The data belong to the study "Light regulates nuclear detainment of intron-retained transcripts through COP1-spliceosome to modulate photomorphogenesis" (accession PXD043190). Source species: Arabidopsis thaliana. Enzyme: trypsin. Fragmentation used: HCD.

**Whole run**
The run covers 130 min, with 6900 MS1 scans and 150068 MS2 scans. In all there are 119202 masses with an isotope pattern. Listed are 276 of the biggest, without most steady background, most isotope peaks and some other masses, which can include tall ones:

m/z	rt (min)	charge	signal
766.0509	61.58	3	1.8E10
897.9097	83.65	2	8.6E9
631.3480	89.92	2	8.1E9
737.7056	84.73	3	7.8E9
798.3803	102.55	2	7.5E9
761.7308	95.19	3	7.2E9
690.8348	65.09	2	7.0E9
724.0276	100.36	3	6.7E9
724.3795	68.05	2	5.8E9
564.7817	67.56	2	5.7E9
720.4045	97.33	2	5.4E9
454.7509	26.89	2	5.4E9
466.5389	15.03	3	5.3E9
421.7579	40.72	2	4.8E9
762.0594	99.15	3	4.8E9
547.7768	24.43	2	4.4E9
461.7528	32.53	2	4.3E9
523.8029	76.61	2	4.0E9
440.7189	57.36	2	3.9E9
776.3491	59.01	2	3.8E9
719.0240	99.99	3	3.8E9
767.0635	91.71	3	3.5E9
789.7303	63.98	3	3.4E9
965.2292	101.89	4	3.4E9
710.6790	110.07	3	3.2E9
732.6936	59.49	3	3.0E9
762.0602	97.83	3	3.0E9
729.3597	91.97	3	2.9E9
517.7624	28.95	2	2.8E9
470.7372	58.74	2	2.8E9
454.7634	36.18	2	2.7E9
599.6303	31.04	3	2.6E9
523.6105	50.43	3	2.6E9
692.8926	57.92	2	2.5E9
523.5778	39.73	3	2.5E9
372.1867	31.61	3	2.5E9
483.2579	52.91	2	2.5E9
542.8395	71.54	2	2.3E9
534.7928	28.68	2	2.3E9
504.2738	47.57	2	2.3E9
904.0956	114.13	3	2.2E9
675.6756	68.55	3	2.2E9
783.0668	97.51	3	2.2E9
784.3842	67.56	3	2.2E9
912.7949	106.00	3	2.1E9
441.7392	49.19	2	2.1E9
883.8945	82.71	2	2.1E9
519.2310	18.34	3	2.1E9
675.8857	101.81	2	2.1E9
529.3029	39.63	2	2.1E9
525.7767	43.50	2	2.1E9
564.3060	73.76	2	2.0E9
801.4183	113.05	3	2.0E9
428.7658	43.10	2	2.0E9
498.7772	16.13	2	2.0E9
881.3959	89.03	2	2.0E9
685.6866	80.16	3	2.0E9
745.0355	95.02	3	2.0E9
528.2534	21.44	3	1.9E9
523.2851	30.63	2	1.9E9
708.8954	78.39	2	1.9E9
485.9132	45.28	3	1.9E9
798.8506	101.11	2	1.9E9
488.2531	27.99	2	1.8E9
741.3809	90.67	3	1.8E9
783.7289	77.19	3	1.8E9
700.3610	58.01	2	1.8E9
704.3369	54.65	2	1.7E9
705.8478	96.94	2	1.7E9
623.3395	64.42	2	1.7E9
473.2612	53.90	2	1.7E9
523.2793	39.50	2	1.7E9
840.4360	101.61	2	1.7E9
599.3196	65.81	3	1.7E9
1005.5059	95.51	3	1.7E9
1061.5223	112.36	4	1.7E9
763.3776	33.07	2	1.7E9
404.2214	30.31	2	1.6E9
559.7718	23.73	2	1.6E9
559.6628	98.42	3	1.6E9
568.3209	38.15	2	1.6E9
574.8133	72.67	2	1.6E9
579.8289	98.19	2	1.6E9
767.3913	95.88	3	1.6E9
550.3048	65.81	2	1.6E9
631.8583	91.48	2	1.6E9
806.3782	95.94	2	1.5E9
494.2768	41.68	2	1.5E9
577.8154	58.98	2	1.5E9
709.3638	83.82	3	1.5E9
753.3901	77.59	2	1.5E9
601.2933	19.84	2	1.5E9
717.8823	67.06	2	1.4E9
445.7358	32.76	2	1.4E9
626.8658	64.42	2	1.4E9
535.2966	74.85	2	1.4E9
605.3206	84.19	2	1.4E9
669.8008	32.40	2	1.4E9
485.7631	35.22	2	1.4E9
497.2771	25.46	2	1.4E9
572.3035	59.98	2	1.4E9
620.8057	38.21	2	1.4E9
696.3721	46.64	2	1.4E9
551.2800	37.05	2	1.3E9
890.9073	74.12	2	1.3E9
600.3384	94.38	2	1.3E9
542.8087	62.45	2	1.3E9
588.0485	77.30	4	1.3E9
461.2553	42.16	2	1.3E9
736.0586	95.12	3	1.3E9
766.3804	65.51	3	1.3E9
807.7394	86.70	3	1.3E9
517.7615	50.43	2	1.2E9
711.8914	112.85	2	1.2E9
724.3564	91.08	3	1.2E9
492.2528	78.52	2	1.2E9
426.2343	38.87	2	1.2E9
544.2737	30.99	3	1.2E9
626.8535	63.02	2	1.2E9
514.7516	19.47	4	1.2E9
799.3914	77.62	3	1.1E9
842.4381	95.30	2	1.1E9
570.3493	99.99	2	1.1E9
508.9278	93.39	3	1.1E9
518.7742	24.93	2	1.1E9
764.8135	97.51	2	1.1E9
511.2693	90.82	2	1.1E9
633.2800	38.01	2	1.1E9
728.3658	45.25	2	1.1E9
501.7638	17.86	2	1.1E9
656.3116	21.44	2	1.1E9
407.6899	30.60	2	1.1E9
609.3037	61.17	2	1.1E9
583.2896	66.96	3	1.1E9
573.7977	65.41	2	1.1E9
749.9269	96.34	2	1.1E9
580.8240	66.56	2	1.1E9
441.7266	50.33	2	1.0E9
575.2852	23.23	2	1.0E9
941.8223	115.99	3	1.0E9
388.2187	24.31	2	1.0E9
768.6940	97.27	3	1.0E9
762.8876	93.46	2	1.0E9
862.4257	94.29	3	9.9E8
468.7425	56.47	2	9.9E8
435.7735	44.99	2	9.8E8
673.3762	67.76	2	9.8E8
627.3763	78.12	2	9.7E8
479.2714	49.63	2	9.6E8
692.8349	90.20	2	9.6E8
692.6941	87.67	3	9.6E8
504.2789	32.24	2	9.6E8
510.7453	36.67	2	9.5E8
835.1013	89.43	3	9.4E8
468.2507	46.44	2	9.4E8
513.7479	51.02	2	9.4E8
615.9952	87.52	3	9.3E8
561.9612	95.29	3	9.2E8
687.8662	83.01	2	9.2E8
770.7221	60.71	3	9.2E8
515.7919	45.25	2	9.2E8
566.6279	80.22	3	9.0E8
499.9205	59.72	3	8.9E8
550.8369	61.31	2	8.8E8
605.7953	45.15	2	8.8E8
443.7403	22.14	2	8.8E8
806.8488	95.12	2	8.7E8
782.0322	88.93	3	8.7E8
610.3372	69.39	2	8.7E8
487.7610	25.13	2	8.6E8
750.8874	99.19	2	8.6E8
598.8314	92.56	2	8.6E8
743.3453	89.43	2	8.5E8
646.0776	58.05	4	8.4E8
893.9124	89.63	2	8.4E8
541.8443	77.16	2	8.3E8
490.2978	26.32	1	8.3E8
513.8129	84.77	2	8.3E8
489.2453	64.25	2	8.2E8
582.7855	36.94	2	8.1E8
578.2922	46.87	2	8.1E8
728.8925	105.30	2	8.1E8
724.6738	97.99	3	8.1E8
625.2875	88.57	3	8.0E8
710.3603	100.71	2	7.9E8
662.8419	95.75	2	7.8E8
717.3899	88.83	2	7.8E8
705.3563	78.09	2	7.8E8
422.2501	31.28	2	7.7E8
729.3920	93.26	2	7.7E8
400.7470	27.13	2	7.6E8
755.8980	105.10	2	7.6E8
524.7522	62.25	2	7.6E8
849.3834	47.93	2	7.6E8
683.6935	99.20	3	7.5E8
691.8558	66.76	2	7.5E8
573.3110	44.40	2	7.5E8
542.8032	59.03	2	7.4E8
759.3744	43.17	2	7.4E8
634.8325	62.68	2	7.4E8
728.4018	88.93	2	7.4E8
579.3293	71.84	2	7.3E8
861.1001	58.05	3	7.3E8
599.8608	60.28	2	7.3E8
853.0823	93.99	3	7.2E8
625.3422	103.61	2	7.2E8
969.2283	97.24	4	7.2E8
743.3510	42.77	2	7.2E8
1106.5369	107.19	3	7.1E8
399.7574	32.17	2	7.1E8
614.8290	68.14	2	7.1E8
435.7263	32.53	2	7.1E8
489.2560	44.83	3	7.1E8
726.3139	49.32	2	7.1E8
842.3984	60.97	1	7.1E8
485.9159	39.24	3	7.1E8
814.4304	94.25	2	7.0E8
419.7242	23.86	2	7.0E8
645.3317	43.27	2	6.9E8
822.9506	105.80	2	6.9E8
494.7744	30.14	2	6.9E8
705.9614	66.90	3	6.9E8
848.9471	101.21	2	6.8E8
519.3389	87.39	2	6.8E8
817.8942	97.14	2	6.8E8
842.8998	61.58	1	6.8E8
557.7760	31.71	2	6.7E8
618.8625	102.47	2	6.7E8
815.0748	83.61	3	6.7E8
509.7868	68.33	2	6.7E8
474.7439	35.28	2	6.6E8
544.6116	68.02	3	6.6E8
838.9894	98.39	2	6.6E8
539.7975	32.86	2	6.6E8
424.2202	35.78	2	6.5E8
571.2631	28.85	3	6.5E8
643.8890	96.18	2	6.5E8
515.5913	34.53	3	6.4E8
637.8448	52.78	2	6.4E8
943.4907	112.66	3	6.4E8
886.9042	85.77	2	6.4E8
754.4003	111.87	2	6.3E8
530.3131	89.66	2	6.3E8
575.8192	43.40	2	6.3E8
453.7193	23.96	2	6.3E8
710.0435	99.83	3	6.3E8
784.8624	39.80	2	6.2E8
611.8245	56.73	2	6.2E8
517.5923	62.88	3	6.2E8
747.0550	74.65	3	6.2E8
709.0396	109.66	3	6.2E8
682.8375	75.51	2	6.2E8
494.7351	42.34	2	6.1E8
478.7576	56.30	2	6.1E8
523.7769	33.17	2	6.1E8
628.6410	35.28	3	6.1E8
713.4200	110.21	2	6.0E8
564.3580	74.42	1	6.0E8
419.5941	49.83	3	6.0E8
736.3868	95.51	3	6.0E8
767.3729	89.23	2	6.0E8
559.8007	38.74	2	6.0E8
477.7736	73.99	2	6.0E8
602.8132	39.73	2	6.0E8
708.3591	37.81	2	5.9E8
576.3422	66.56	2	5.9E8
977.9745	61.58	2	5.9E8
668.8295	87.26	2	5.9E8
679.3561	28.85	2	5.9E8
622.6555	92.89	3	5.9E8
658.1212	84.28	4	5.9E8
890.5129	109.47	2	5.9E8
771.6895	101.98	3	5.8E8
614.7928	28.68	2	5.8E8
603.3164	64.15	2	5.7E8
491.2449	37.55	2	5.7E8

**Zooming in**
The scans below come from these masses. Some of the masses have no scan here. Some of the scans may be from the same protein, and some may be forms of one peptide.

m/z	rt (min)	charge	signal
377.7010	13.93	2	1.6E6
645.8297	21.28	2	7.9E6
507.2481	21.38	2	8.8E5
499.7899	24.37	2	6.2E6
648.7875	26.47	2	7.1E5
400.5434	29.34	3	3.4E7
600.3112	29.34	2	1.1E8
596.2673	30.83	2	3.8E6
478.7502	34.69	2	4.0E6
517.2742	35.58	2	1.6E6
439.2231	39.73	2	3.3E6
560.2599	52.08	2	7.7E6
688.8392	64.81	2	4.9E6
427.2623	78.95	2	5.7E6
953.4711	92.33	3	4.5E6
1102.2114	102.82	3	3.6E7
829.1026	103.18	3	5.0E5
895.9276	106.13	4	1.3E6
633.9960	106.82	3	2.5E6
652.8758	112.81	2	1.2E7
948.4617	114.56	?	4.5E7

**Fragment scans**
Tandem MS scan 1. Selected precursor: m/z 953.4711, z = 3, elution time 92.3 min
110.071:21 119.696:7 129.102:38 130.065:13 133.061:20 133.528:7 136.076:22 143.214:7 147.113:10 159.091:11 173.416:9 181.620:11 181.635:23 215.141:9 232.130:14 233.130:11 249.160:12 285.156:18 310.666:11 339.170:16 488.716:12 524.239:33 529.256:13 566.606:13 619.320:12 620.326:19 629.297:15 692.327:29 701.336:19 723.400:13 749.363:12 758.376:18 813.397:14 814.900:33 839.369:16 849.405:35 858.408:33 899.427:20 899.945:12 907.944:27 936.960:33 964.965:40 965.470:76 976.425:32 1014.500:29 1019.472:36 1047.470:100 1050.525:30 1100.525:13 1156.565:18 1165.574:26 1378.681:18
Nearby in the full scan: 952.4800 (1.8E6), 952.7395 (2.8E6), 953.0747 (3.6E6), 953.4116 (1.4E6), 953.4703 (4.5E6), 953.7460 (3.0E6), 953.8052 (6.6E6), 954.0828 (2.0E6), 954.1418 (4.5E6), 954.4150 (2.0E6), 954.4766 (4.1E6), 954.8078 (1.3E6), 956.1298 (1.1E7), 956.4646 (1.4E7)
Explained peaks: 1047.470 b9, 965.470 b19²⁺+i, 964.965 b19²⁺, 1019.472 a9, 849.405 b16-H2O²⁺, 814.900 b15²⁺, 858.408 b16²⁺, 524.239 b9²⁺, 976.425 b8, 1014.500 b20²⁺, 692.327 b13-H2O²⁺, 907.944 b17²⁺, 136.076 imm Y, 110.071 imm H, 899.427 b17-NH3²⁺, 133.061 y1, 701.336 b13²⁺, 1156.565 b23-NH3²⁺, 285.156 y3-H2O, 839.369 b7, 629.297 b11²⁺, 813.397 y8-H2O, 232.130 y2, 1100.525 b22²⁺, 749.363 b14-NH3²⁺, 488.716 b8²⁺
Ranking:
1. RSAEYMTHAPLGSLNSVGGVATEINAVN (confidence 90%)
From: Photosystem II CP43 reaction center protein (psbC, P56778)

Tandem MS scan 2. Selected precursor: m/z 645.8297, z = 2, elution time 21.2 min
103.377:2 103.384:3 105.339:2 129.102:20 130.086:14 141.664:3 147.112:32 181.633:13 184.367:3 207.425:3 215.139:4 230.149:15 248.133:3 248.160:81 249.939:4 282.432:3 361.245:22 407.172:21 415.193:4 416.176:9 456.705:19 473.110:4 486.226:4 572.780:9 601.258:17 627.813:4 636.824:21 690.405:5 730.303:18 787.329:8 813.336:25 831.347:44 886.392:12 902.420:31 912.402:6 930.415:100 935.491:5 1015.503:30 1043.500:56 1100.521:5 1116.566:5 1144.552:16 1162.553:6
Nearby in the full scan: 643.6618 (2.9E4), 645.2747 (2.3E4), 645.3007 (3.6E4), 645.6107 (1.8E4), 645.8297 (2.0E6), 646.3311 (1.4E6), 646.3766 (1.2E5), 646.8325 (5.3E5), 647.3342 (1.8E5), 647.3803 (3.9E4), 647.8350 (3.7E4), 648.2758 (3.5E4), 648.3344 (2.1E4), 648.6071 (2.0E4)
Explained peaks: 930.415 b8, 248.160 y2, 1043.500 b9, 831.347 b7, 147.112 y1, 902.420 a8, 1015.503 a9, 813.336 b7-H2O, 361.245 y3, 636.824 parent-H2O²⁺, 407.172 b7-H2O²⁺, 129.102 y1-H2O, 456.705 b8-H2O²⁺, 730.303 b6, 601.258 b5, 1144.552 b10, 230.149 y2-H2O, 130.086 y1-NH3, 416.176 b7²⁺, 572.780 b10²⁺, 912.402 b8-H2O, 690.405 y6, 486.226 b4, 215.139 IT internal, 415.193 b3
Ranking:
1. REEADETVITK (confidence 99%)
From: Alpha/beta-Hydrolases superfamily protein (C7A10.830, O23227)

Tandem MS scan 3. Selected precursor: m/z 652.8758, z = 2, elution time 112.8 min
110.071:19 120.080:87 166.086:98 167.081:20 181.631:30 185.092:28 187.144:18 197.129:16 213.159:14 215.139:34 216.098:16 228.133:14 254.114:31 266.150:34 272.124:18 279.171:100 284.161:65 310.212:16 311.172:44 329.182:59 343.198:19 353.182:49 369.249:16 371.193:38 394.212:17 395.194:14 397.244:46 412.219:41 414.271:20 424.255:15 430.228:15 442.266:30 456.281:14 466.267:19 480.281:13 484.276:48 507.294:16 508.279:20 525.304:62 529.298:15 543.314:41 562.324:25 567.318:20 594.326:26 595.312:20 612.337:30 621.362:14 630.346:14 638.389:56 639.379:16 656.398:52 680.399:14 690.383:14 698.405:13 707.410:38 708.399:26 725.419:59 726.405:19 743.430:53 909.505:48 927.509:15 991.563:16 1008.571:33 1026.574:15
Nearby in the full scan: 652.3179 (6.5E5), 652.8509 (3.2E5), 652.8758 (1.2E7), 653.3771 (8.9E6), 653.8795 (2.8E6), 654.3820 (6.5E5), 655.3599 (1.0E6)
Explained peaks: 279.171 y2, 166.086 y1, 120.080 imm F, 284.161 PSV internal, 525.304 b5-H2O, 329.182 b3, 725.419 b7-H2O, 638.389 b6-H2O, 743.430 b7, 656.398 b6, 909.505 b9-H2O, 397.244 PSVI internal, 311.172 b3-H2O, 543.314 b5, 371.193 SPSV internal, 215.139 b2, 266.150 PSV-H2O internal, 1008.571 b10-H2O, 254.114 SPS-H2O internal, 442.266 b4, 185.092 SP internal, 562.324 y5, 414.271 a4, 167.081 SP-H2O internal, 726.405 b7-NH3, 187.144 a2, 272.124 SPS internal, 216.098 TN internal, 197.129 b2-H2O, 1026.574 b10, 927.509 b9, 424.255 b4-H2O, 430.228 TNLT internal, 213.159 VI internal, 228.133 NL internal
Ranking:
1. ITNLTLSPSVIF (confidence 99%)
From: Photosystem II CP43 reaction center protein (psbC, P56778)

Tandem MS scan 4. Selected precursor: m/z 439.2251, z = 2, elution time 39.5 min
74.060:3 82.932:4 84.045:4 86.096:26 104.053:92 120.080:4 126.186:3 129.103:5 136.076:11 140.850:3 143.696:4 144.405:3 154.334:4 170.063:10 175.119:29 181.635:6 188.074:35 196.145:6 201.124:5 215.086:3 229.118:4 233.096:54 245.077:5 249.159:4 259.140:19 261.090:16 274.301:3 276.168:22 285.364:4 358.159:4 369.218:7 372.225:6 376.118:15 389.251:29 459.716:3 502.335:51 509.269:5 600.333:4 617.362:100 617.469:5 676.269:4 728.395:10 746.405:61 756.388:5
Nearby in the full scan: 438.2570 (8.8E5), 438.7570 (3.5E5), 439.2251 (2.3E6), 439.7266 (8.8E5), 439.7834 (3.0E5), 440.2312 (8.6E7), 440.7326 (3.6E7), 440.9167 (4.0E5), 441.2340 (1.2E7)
Explained peaks: 617.362 y5, 104.053 imm M, 746.405 y6, 233.096 a2, 502.335 y4, 389.251 y3, 175.119 y1, 86.096 imm L/I, 276.168 y2, 259.140 y2-NH3, 261.090 b2, 376.118 b3, 728.395 y6-H2O, 372.225 y3-NH3, 245.077 ED internal, 201.124 DL-CO internal, 358.159 EDL internal, 229.118 DL internal, 84.045 imm E-H2O, 600.333 y5-NH3, 74.060 imm T
Ranking:
1. MEDLITR (confidence 99%)
From: Cullin-1 (AT9943_LOCUS14653, A0A7G2EVP4)

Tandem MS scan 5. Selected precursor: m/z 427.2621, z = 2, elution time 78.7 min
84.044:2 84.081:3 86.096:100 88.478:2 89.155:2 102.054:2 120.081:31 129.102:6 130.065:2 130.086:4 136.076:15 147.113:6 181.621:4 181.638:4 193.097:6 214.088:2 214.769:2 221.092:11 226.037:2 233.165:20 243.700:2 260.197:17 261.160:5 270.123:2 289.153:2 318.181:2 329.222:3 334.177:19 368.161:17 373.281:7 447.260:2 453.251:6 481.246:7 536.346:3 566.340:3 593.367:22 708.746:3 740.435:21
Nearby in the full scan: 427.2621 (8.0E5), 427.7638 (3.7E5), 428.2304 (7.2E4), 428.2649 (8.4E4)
Explained peaks: 86.096 imm L/I, 120.081 imm F, 593.367 y5, 740.435 y6, 233.165 a2, 334.177 GYL internal, 368.161 FGY internal, 260.197 y2, 136.076 imm Y, 221.092 GY internal, 481.246 b4, 373.281 y3, 147.113 y1, 193.097 GY-CO internal, 129.102 y1-H2O, 453.251 a4, 261.160 b2, 130.086 y1-NH3, 84.081 imm K-NH3, 536.346 y4, 318.181 b3, 447.260 GYLL internal
Ranking:
1. IFGYLLK (confidence 99%)
From: Photosystem II CP43 reaction center protein (psbC, P56778)

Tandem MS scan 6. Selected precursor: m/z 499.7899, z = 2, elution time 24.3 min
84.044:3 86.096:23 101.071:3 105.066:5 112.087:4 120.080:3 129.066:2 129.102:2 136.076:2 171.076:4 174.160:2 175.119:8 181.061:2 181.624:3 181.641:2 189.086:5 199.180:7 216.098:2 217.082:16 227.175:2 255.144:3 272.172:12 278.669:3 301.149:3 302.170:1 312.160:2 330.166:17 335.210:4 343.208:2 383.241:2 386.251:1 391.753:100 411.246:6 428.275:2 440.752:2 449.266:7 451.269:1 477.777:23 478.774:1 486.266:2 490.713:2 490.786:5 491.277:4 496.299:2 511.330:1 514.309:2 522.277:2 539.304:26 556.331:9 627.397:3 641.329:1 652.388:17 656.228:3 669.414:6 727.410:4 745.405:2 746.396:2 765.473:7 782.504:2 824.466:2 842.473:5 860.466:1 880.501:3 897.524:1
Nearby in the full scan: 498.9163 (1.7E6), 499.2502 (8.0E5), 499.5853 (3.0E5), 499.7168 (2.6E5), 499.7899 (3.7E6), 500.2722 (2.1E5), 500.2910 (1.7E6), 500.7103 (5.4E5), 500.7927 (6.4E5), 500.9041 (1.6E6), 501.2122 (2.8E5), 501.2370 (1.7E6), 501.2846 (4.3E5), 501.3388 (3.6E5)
Explained peaks: 391.753 y6²⁺, 539.304 y4-NH3, 86.096 imm L/I, 652.388 y5-NH3, 330.166 b3, 217.082 b2, 272.172 y2, 556.331 y4, 175.119 y1, 449.266 y7²⁺, 199.180 LL-CO internal, 765.473 y6-NH3, 411.246 y3-NH3, 669.414 y5, 490.786 parent-H2O²⁺, 189.086 a2, 491.277 parent-NH3²⁺, 727.410 b6, 335.210 y5²⁺, 112.087 imm R-NH3, 255.144 y2-NH3, 880.501 y7-NH3, 278.669 y4²⁺, 101.071 imm Q, 84.044 imm Q-NH3, 428.275 y3, 227.175 LL internal, 782.504 y6, 824.466 b7, 440.752 y7-NH3²⁺, 383.241 y6-NH3²⁺, 897.524 y7, 302.170 a3
Ranking:
1. TDLLQRPR (confidence 65%)
2. DTLLQRPR (confidence 10%)
Two adjacent residues could be the other way round.

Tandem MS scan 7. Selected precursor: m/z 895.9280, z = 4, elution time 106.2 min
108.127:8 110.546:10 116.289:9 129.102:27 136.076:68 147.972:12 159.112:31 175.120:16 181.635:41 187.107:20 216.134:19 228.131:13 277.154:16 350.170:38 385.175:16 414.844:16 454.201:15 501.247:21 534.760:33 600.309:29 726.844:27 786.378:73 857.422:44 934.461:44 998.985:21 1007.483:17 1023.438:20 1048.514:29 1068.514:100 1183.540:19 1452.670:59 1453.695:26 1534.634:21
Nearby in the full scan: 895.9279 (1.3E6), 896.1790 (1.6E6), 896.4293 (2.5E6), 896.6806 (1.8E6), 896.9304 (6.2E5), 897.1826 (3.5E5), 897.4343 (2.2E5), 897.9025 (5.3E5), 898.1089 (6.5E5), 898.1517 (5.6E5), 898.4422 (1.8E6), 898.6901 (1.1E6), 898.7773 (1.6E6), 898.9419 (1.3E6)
Explained peaks: 1068.514 y9, 786.378 y6, 136.076 imm Y, 1452.670 y13, 934.461 y17²⁺, 857.422 y7, 350.170 b3, 534.760 y9²⁺, 159.112 a2, 1048.514 y19²⁺, 600.309 y4, 726.844 y13²⁺, 998.985 y18²⁺, 501.247 y3, 187.107 b2, 1183.540 y10, 216.134 SK internal, 277.154 YI internal, 175.120 y1, 385.175 y6-NH3²⁺
Ranking:
1. SVYIDSTNVDDYLVESISKPATDPNAGEVYYR (confidence 90%)
From: Alpha/beta-Hydrolases superfamily protein (C7A10.830, O23227)

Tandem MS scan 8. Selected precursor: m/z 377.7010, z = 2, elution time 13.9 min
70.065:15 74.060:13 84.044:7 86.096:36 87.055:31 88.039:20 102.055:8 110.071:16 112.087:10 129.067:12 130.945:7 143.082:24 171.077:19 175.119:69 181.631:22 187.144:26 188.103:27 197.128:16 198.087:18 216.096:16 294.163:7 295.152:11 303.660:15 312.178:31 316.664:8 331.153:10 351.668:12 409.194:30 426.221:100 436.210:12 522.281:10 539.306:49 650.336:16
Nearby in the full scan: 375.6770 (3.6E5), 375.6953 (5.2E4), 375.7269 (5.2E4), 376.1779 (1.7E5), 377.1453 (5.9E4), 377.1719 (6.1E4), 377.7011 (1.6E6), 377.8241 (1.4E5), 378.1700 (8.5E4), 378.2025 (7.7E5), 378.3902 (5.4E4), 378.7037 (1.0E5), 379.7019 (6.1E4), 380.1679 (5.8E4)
Explained peaks: 426.221 y4, 175.119 y1, 539.306 y5, 86.096 imm L/I, 409.194 y4-NH3, 188.103 a2, 198.087 b2-H2O, 110.071 imm H, 216.096 b2, 522.281 y5-NH3, 112.087 imm R-NH3, 84.044 imm Q-NH3
Ranking:
1. QSLGHGR (confidence 35%)
2. QSLGGHR (confidence 5%)
Two adjacent residues could be the other way round.
From: Hornerin (HRNR, Q86YZ3, Homo sapiens), a common contaminant, if the peptide is right

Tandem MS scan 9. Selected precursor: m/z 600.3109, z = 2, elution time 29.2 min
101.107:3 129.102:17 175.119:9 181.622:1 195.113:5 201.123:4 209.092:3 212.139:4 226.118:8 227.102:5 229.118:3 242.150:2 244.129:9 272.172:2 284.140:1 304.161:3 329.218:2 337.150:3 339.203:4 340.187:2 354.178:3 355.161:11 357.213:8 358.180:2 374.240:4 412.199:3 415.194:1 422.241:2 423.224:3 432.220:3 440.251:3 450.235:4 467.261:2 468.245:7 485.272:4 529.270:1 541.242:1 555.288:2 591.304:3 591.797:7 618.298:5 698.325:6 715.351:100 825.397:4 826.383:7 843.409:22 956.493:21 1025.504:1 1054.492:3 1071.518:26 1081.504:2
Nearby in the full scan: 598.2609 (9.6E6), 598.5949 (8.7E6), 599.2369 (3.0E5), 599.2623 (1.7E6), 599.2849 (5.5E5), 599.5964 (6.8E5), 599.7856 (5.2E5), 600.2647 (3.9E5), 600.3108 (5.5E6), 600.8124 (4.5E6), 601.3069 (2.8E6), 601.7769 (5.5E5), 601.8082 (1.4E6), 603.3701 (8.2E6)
Explained peaks: 715.351 y5, 1071.518 y8, 843.409 y6, 956.493 y7, 244.129 b2, 175.119 y1, 357.213 b3, 226.118 b2-H2O, 826.383 y6-NH3, 591.797 parent-NH3²⁺, 468.245 b4-NH3, 698.325 y5-NH3, 618.298 y4, 227.102 b2-NH3, 485.272 b4, 201.123 DI-CO internal, 825.397 y6-H2O, 339.203 b3-H2O, 432.220 y3, 412.199 QPW internal, 229.118 DI internal, 101.107 a1, 591.304 parent-H2O²⁺, 1054.492 y8-NH3, 304.161 y2, 340.187 b3-NH3, 329.218 a3, 242.150 IQ internal, 358.180 y5²⁺, 467.261 b4-H2O, 415.194 y3-NH3, 541.242 PWQE internal, 284.140 PW internal, 1025.504 b8
Ranking:
1. KDIQPWQER (confidence 99%)
From: Photosystem II CP43 reaction center protein (psbC, P56778)

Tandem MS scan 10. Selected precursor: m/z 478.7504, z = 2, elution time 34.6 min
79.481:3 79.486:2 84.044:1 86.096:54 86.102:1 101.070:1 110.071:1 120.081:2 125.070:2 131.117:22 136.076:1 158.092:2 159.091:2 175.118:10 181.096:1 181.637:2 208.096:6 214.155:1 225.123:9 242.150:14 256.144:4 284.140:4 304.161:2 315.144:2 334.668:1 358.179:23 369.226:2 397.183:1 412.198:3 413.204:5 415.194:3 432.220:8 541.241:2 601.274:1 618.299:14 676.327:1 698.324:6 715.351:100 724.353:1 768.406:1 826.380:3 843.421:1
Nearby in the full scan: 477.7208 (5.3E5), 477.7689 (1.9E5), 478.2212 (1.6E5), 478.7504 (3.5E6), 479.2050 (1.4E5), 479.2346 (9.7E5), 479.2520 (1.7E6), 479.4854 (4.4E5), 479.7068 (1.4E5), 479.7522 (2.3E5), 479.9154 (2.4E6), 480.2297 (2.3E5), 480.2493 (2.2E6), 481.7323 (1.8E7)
Compared with scan 9, the neutral mass is about 243.12 Da lighter. Recurring here: that scan's y1, y2, y3, y4, y5 and y5²⁺. Moved by the same mass: scan 9's b4 to 242.150 (b2 here).
Explained peaks: 715.351 y5, 86.096 imm L/I, 358.179 y5²⁺, 242.150 b2, 618.299 y4, 175.118 y1, 225.123 b2-NH3, 432.220 y3, 698.324 y5-NH3, 413.204 y6-H2O²⁺, 284.140 PW internal, 256.144 PW-CO internal, 826.380 y6-NH3, 415.194 y3-NH3, 412.198 QPW internal, 304.161 y2, 541.241 PWQE internal, 159.091 imm W, 315.144 WQ internal, 158.092 y1-NH3, 214.155 a2, 84.044 imm E-H2O, 601.274 y4-NH3, 101.070 imm Q
Ranking:
1. IQPWQER (confidence 99%)
From: Photosystem II CP43 reaction center protein (psbC, P56778)

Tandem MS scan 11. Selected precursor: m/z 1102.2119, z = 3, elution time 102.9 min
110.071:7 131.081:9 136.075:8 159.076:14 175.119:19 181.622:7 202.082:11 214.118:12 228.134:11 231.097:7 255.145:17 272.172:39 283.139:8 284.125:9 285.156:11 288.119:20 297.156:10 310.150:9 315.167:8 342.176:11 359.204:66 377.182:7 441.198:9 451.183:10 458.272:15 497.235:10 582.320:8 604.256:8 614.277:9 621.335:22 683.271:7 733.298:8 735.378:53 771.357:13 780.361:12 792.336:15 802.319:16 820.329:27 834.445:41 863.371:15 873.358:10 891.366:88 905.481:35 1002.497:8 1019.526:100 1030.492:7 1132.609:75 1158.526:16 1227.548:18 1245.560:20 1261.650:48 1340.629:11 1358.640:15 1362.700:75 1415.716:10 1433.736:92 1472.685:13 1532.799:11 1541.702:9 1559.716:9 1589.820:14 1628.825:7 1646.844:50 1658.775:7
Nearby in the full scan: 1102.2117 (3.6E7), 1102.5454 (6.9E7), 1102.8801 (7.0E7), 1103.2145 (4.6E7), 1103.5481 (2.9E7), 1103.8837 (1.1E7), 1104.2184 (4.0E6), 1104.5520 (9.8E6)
Explained peaks: 1019.526 y9, 1433.736 y13, 891.366 b8, 1132.609 y10, 1362.700 y12, 359.204 y3, 735.378 y6, 1646.844 y16, 1261.650 y11, 834.445 y7, 272.172 y2, 905.481 y8, 820.329 b7, 621.335 y5, 1245.560 b12, 288.119 b3, 175.119 y1, 1227.548 b12-H2O, 255.145 y2-NH3, 802.319 b7-H2O, 1158.526 b11, 863.371 a8, 1358.640 b13, 458.272 y4, 792.336 a7, 159.076 b2, 1589.820 y15, 1472.685 b14, 771.357 b15-H2O²⁺, 214.118 VN internal, 780.361 b15²⁺, 1340.629 b13-H2O, 342.176 y3-NH3, 202.082 NS internal, 228.134 LN internal, 1532.799 y14, 285.156 NAV internal, 873.358 b8-H2O, 297.156 SLN-H2O internal, 451.183 b4, 1415.716 y13-H2O, 614.277 b12-H2O²⁺, 310.150 THA internal, 131.081 a2, 1559.716 b15, 1541.702 b15-H2O, 136.075 imm Y, 1002.497 y9-NH3, 315.167 SLN internal, 582.320 PLGSLN internal, 231.097 TE internal, 377.182 VNY internal, 1628.825 y16-H2O, 1658.775 b16, 110.071 imm H, 683.271 b6
Ranking:
1. SAEYMTHAPLGSLNSVGGVATEINAVNYVSPR (confidence 99%)
From: Photosystem II CP43 reaction center protein (psbC, P56778)

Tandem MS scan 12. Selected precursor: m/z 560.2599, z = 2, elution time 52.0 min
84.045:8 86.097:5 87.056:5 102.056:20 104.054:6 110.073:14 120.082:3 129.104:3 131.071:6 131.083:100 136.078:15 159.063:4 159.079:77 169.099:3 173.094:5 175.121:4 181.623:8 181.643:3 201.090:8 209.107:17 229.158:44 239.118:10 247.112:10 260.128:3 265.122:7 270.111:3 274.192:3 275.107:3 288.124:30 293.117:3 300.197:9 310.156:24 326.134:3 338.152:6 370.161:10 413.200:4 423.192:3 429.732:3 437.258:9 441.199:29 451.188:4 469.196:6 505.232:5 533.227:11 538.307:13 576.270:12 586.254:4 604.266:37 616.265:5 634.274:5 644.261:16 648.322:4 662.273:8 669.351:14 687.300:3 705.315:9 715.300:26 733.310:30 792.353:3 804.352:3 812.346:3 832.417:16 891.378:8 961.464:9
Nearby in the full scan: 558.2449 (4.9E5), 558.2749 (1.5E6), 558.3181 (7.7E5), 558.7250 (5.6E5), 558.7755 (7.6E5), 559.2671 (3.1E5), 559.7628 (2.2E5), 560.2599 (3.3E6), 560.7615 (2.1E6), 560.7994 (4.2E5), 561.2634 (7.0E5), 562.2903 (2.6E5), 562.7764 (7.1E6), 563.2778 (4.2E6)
Relative to scan 11, this peptide measures about 2185.11 Da lighter. Shared peaks include scan 11's b2, b3, b4 and b8.
Explained peaks: 131.083 a2, 159.079 b2, 229.158 y2, 288.124 b3, 441.199 MTHA internal, 310.156 THA internal, 102.056 imm E, 209.107 HA internal, 832.417 y7, 136.078 imm Y, 110.073 imm H, 669.351 y6, 538.307 y5, 533.227 YMTH internal, 370.161 MTH internal, 239.118 TH internal, 437.258 y4, 961.464 y8, 300.197 y3, 84.045 imm E-H2O, 891.378 b8, 201.090 AE internal, 265.122 EY-CO internal, 104.054 imm M, 86.097 imm L/I, 173.094 AE-CO internal, 451.188 b4, 270.111 b3-H2O, 423.192 a4, 293.117 EY internal, 169.099 AP internal, 260.128 a3, 275.107 EY-H2O internal
Ranking:
1. SAEYMTHAPL (confidence 99%)
From: Photosystem II CP43 reaction center protein (psbC, P56778)

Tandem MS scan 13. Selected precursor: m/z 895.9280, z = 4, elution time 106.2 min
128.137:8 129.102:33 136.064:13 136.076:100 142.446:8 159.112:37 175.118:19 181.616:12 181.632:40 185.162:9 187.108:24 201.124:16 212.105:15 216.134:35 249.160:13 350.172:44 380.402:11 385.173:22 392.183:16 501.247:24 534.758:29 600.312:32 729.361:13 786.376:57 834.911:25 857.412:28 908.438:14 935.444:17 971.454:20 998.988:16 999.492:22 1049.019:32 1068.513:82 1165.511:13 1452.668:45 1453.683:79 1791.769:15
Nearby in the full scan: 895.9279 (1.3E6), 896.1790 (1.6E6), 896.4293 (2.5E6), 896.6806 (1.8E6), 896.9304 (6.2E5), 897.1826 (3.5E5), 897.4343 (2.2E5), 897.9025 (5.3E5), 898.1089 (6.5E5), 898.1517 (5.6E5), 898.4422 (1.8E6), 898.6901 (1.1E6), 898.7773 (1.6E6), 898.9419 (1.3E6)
Same precursor as scan 7 and at about the same time. Recurring here: that scan's y3, y4, y6, y7, y9, y9²⁺, y13 and y18²⁺.
Explained peaks: 136.076 imm Y, 1068.513 y9, 1453.683 y13+i, 786.376 y6, 1452.668 y13, 350.172 b3, 159.112 a2, 216.134 SK internal, 600.312 y4, 534.758 y9²⁺, 857.412 y7, 187.108 b2, 501.247 y3, 999.492 y18²⁺+i, 385.173 y6-NH3²⁺, 971.454 y8, 175.118 y1, 392.183 YID internal, 998.988 y18²⁺, 201.124 SI internal, 212.105 PN internal, 729.361 y5, 1165.511 y10-H2O
Ranking:
1. SVYIDSTNVDDYLVESISKPATDPNAGEVYYR (confidence 90%)
From: Alpha/beta-Hydrolases superfamily protein (C7A10.830, O23227)

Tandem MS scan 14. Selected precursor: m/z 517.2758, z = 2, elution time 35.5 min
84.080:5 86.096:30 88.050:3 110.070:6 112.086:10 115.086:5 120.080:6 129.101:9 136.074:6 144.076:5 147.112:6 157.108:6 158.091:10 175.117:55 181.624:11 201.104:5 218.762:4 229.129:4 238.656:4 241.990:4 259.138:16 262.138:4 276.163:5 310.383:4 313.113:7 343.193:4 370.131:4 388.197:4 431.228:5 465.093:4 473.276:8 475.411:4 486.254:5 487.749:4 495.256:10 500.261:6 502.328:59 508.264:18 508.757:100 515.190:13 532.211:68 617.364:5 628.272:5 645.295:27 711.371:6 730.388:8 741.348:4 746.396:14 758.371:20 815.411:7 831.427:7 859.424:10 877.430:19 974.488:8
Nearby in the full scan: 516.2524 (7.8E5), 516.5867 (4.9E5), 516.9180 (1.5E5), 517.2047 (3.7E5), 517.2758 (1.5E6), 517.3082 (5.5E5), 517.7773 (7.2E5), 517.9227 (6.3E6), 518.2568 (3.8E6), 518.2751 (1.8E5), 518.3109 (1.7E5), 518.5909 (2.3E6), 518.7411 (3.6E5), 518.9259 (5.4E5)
Relative to scan 4, this peptide measures about 156.10 Da heavier. Recurring here: that scan's y1, y2, y4 and y6. Moved by the same mass: that scan's b3 to 532.211 (b4 here).
Explained peaks: 508.757 parent-NH3²⁺, 532.211 b4, 502.328 y4, 175.117 y1, 86.096 imm L/I, 645.295 b5, 758.371 b6, 877.430 y7, 508.264 parent-H2O²⁺, 259.138 y2-NH3, 746.396 y6, 515.190 b4-NH3, 859.424 b7, 158.091 y1-NH3, 112.086 imm R-NH3, 730.388 a6, 831.427 a7, 157.108 y1-H2O, 276.163 y2, 628.272 b5-NH3, 741.348 b6-NH3
Ranking:
1. RMEDLITR (confidence 99%)
From: Cullin-1 (AT9943_LOCUS14653, A0A7G2EVP4)

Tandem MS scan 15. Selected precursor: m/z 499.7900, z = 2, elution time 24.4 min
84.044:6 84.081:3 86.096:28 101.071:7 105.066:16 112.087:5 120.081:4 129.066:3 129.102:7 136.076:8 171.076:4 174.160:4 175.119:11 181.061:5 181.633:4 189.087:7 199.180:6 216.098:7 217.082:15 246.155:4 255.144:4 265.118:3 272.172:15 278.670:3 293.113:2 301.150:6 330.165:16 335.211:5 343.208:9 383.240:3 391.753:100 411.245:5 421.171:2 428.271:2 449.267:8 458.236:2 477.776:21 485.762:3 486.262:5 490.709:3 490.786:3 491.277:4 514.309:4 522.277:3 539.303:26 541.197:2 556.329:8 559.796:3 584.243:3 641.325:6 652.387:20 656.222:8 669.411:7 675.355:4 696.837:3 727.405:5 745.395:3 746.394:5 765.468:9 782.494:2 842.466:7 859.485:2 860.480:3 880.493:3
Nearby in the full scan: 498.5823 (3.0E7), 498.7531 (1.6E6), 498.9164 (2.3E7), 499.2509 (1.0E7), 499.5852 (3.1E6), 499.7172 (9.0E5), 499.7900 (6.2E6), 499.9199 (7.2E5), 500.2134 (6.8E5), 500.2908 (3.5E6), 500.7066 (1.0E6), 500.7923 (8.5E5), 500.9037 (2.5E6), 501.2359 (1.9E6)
Explained peaks: 391.753 y6²⁺, 86.096 imm L/I, 539.303 y4-NH3, 652.387 y5-NH3, 330.165 b3, 217.082 b2, 272.172 y2, 175.119 y1, 765.468 y6-NH3, 449.267 y7²⁺, 556.329 y4, 101.071 imm Q, 189.087 a2, 669.411 y5, 84.044 imm Q-NH3, 335.211 y5²⁺, 411.245 y3-NH3, 112.087 imm R-NH3, 727.405 b6, 491.277 parent-NH3²⁺, 255.144 y2-NH3, 490.786 parent-H2O²⁺, 880.493 y7-NH3, 383.240 y6-NH3²⁺, 278.670 y4²⁺, 428.271 y3, 782.494 y6
Ranking:
1. TDLLQRPR (confidence 40%)
2. DTLLQRPR (confidence 35%)
Two adjacent residues could be the other way round.

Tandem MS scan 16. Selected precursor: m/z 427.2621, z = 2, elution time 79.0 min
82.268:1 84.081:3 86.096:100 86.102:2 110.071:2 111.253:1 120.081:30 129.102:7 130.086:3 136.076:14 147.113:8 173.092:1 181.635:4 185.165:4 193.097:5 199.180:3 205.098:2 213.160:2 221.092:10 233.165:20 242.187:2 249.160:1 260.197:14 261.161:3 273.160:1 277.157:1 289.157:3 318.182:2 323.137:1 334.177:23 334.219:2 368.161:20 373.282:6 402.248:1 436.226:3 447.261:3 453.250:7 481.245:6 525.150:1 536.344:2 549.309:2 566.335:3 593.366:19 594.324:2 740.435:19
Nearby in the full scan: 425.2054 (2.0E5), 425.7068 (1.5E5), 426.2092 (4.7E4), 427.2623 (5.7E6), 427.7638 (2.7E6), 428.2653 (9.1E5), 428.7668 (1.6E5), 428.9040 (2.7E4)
Same precursor as scan 5 and at about the same time. Shared peaks include that scan's b3, b4, y1, y2, y3, y4, y5 and y6.
Explained peaks: 86.096 imm L/I, 120.081 imm F, 334.177 GYL internal, 368.161 FGY internal, 233.165 a2, 740.435 y6, 593.366 y5, 260.197 y2, 136.076 imm Y, 221.092 GY internal, 147.113 y1, 453.250 a4, 129.102 y1-H2O, 481.245 b4, 373.282 y3, 193.097 GY-CO internal, 84.081 imm K-NH3, 566.335 a5, 130.086 y1-NH3, 447.261 GYLL internal, 261.161 b2, 205.098 FG internal, 242.187 y2-H2O, 536.344 y4, 594.324 b5, 318.182 b3, 249.160 YL-CO internal, 277.157 YL internal
Ranking:
1. IFGYLLK (confidence 99%)
From: Photosystem II CP43 reaction center protein (psbC, P56778)

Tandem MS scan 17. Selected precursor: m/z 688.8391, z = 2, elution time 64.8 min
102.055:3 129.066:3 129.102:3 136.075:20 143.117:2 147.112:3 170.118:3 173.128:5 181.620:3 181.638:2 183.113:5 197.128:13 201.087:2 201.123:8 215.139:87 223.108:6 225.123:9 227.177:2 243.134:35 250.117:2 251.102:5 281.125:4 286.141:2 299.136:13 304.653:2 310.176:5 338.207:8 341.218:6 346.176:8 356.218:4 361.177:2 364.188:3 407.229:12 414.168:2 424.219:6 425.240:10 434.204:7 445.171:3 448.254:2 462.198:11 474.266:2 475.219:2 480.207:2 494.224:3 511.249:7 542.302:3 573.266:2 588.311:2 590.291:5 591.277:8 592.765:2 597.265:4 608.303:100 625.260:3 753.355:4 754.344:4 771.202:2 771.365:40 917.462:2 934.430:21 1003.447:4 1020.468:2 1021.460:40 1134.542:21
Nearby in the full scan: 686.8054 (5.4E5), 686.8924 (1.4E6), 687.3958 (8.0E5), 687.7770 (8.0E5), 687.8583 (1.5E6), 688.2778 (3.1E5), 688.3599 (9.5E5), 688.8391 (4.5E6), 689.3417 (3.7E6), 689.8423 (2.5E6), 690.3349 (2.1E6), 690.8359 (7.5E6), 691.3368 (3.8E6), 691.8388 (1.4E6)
Explained peaks: 608.303 y5, 215.139 a2, 771.365 y6, 1021.460 y8, 243.134 b2, 1134.542 y9, 934.430 y7, 136.075 imm Y, 299.136 PSN internal, 462.198 YPSN internal, 425.240 b4-H2O, 225.123 b2-H2O, 338.207 b3-H2O, 201.123 LS internal, 591.277 y5-NH3, 346.176 LSY-H2O internal, 511.249 y4, 424.219 y3, 223.108 SY-CO internal, 251.102 SY internal, 173.128 LS-CO internal, 310.176 y2, 183.113 LS-H2O internal, 590.291 y5-H2O, 753.355 y6-H2O, 754.344 y6-NH3, 356.218 b3, 281.125 PSN-H2O internal, 1003.447 y8-H2O, 147.112 y1, 494.224 y4-NH3, 364.188 LSY internal, 102.055 a1, 129.102 y1-H2O, 227.177 IL internal, 414.168 SYY internal, 304.653 y5²⁺
Ranking:
1. EILSYYPSNYK (confidence 99%)
From: Cullin-1 (AT9943_LOCUS14653, A0A7G2EVP4)

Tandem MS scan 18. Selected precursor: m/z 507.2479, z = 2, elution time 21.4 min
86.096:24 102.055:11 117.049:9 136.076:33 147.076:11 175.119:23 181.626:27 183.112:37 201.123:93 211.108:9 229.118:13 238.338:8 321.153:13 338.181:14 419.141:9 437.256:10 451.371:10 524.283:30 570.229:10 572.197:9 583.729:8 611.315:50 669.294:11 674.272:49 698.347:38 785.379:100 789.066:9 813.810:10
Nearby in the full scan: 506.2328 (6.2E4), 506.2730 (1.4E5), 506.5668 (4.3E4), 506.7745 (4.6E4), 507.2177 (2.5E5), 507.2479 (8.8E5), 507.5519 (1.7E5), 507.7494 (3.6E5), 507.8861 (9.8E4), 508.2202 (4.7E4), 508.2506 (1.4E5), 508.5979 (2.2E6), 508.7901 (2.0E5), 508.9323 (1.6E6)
Explained peaks: 785.379 y7, 201.123 a2, 611.315 y5, 698.347 y6, 136.076 imm Y, 524.283 y4, 175.119 y1, 338.181 y2, 321.153 y2-NH3, 229.118 b2, 102.055 a1, 437.256 y3, 211.108 b2-H2O
Ranking:
1. EVSSSSVYR (confidence 99%)
From: Putative carboxyphosphonoenolpyruvate mutase (At2g43180, Q9ZW77)

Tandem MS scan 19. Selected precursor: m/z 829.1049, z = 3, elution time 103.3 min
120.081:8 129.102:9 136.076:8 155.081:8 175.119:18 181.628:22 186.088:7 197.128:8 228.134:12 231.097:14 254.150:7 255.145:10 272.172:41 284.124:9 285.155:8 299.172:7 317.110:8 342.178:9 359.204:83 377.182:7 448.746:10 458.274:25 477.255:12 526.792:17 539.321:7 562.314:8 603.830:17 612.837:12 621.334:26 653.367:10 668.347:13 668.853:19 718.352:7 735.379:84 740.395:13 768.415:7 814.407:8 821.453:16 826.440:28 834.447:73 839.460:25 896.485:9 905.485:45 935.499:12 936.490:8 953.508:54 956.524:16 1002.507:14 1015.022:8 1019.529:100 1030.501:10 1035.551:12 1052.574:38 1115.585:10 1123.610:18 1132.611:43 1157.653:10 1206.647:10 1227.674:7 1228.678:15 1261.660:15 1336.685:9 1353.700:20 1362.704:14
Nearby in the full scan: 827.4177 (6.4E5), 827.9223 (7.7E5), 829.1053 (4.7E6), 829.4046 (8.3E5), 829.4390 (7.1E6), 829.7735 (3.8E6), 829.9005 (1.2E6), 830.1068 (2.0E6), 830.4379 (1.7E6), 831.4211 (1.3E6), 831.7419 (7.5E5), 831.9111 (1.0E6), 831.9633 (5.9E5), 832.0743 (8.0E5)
Against scan 11, this peptide measures about 819.32 Da lighter. Recurring here: scan 11's y5, y6, y7, y8, y9, y10, y11 and y12. Shifted by that mass: scan 11's b13 to 539.321 (b6 here), b14 to 653.367 (b7 here), b15 to 740.395 (b8 here), b16 to 839.460 (b9 here).
Explained peaks: 1019.529 y9, 735.379 y6, 359.204 y3, 834.447 y7, 953.508 b11, 905.485 y8, 1132.611 y10, 272.172 y2, 1052.574 b12, 621.334 y5, 458.274 y4, 839.460 b9, 1353.700 b15, 175.119 y1, 1123.610 b13, 821.453 b9-H2O, 1261.660 y11, 231.097 TE internal, 1362.704 y12, 1002.507 y9-NH3, 740.395 b8, 1035.551 b12-NH3, 935.499 b11-H2O, 228.134 LN internal, 255.145 y2-NH3, 1206.647 b14-H2O, 653.367 b7, 1115.585 y10-NH3, 342.178 y3-NH3, 1336.685 b15-NH3, 896.485 b10, 136.076 imm Y, 285.155 NAV internal, 936.490 b11-NH3, 718.352 y6-NH3, 377.182 VNY internal, 299.172 INA internal, 539.321 b6, 186.088 NA internal
Ranking:
1. APLGSLNSVGGVATEINAVNYVSPR (confidence 90%)
2. PALGSLNSVGGVATEINAVNYVSPR (confidence 5%)
Two adjacent residues could be the other way round.
From: Photosystem II CP43 reaction center protein (psbC, P56778)

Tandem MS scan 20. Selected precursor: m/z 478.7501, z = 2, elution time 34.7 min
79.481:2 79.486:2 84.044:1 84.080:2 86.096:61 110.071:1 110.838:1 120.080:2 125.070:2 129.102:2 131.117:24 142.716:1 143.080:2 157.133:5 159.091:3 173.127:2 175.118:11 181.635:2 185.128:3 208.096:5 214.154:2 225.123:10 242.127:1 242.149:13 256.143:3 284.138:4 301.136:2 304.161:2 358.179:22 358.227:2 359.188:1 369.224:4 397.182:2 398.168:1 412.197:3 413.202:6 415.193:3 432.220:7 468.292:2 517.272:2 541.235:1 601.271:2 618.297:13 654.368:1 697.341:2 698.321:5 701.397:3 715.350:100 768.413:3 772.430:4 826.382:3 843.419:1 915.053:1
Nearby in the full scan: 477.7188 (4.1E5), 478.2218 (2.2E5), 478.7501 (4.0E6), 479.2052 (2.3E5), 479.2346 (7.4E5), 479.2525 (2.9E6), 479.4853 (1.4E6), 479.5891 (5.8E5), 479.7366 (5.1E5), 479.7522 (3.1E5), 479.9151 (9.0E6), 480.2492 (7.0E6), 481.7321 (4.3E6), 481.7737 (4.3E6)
Same precursor as scan 10 and at about the same time. Recurring here: that scan's b2, y1, y2, y3, y4, y5 and y5²⁺.
Explained peaks: 715.350 y5, 86.096 imm L/I, 358.179 y5²⁺, 242.149 b2, 618.297 y4, 175.118 y1, 225.123 b2-NH3, 432.220 y3, 413.202 y6-H2O²⁺, 698.321 y5-NH3, 284.138 PW internal, 412.197 QPW internal, 256.143 PW-CO internal, 159.091 imm W, 826.382 y6-NH3, 415.193 y3-NH3, 304.161 y2, 601.271 y4-NH3, 697.341 y5-H2O, 214.154 a2, 301.136 y4-NH3²⁺, 84.044 imm E-H2O
Ranking:
1. IQPWQER (confidence 99%)
From: Photosystem II CP43 reaction center protein (psbC, P56778)

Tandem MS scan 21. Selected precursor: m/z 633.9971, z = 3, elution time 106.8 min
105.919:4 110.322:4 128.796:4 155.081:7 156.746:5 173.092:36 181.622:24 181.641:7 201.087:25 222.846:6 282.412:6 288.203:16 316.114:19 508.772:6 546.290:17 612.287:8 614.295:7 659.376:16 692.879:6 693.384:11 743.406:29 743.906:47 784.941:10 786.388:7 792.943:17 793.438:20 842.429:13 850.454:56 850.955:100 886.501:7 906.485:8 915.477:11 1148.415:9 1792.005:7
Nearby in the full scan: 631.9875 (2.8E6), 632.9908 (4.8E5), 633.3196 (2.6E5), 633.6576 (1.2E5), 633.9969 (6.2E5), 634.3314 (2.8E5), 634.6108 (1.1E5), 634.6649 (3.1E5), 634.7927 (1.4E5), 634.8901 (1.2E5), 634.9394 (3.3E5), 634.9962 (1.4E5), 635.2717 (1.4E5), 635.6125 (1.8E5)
Explained peaks: 850.955 y14²⁺+i, 850.454 y14²⁺, 743.906 y12²⁺+i, 173.092 a2, 743.406 y12²⁺, 201.087 b2, 793.438 y13²⁺+i, 316.114 b3, 546.290 y4, 792.943 y13²⁺, 659.376 y5, 288.203 y2, 886.501 y7, 692.879 y11²⁺
Ranking:
1. AEDVTNRVENLLEELR (confidence 99%)
From: Alanine--tRNA ligase, chloroplastic/mitochondrial (EMB86, Q9FFC7)

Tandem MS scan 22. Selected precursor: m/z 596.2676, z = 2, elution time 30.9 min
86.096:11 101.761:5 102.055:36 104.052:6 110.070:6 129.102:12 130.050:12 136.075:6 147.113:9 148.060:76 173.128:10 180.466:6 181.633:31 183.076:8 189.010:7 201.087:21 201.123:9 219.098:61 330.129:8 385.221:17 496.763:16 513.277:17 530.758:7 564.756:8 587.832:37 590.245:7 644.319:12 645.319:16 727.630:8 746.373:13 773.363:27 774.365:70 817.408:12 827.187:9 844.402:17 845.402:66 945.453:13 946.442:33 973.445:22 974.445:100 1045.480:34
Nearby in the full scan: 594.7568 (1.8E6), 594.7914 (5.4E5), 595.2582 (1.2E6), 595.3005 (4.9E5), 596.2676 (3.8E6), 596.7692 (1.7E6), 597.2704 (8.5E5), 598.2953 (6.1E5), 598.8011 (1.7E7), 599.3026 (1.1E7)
Explained peaks: -
Ranking: no confident match

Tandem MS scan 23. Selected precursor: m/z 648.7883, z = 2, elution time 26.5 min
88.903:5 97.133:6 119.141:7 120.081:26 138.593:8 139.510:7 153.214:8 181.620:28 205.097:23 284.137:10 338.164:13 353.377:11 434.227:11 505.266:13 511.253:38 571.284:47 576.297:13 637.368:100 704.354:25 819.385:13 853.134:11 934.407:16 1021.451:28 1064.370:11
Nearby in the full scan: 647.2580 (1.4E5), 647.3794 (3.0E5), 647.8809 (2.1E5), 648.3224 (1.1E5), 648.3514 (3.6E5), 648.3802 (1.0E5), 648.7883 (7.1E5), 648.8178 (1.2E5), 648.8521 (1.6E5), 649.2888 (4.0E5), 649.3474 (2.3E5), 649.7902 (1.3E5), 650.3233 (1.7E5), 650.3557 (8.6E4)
Explained peaks: 1021.451 y11, 120.081 imm F, 704.354 y8, 205.097 b2, 934.407 y10, 576.297 y6, 819.385 y9, 505.266 y5, 434.227 y4
Ranking:
1. FGASDDGAAADATK (confidence 99%)
From: COP1-interacting protein-like protein (At1g72410, F4IDB4)

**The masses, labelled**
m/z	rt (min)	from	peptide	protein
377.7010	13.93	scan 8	QSLGHGR (only a guess)	HRNR of Homo sapiens, a contaminant, if the peptide is right
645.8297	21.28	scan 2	REEADETVITK	C7A10.830
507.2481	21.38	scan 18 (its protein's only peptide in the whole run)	EVSSSSVYR	Putative carboxyphosphonoenolpyruvate mutase (Q9ZW77) (rests on one peptide)
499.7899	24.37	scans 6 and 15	TDLLQRPR (uncertain)	-
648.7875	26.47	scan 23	FGASDDGAAADATK	COP1-interacting protein-like protein (F4IDB4)
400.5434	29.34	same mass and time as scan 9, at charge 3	KDIQPWQER	psbC
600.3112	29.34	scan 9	KDIQPWQER	psbC
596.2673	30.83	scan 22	unknown	-
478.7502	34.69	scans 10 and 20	IQPWQER	psbC
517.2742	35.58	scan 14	RMEDLITR	Cullin-1 (A0A7G2EVP4)
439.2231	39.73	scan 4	MEDLITR	Cullin-1 (A0A7G2EVP4)
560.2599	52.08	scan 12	SAEYMTHAPL	psbC
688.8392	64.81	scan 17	EILSYYPSNYK	Cullin-1 (A0A7G2EVP4)
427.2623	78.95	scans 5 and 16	IFGYLLK	psbC
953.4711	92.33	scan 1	RSAEYMTHAPLGSLNSVGGVATEINAVN	psbC
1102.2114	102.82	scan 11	SAEYMTHAPLGSLNSVGGVATEINAVNYVSPR	psbC
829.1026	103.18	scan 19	APLGSLNSVGGVATEINAVNYVSPR	psbC
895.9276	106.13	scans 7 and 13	SVYIDSTNVDDYLVESISKPATDPNAGEVYYR	C7A10.830
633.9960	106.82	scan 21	AEDVTNRVENLLEELR	EMB86
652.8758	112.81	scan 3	ITNLTLSPSVIF	psbC
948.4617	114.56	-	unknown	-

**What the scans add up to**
- Scans 1, 3, 5, 9, 10, 11, 12, 16, 19 and 20: 8 peptides of Photosystem II CP43 reaction center protein (psbC, P56778). These scans cover residues 199-215 and 382-423 of its 473 residues.
- Scans 2, 7 and 13: 2 peptides of Alpha/beta-Hydrolases superfamily protein (C7A10.830, O23227). These scans cover residues 209-219 and 253-284 of its 378 residues.
- Scans 4, 14 and 17: 3 peptides of Cullin-1 (AT9943_LOCUS14653, A0A7G2EVP4). These scans cover residues 714-721 and 811-821 of its 1007 residues.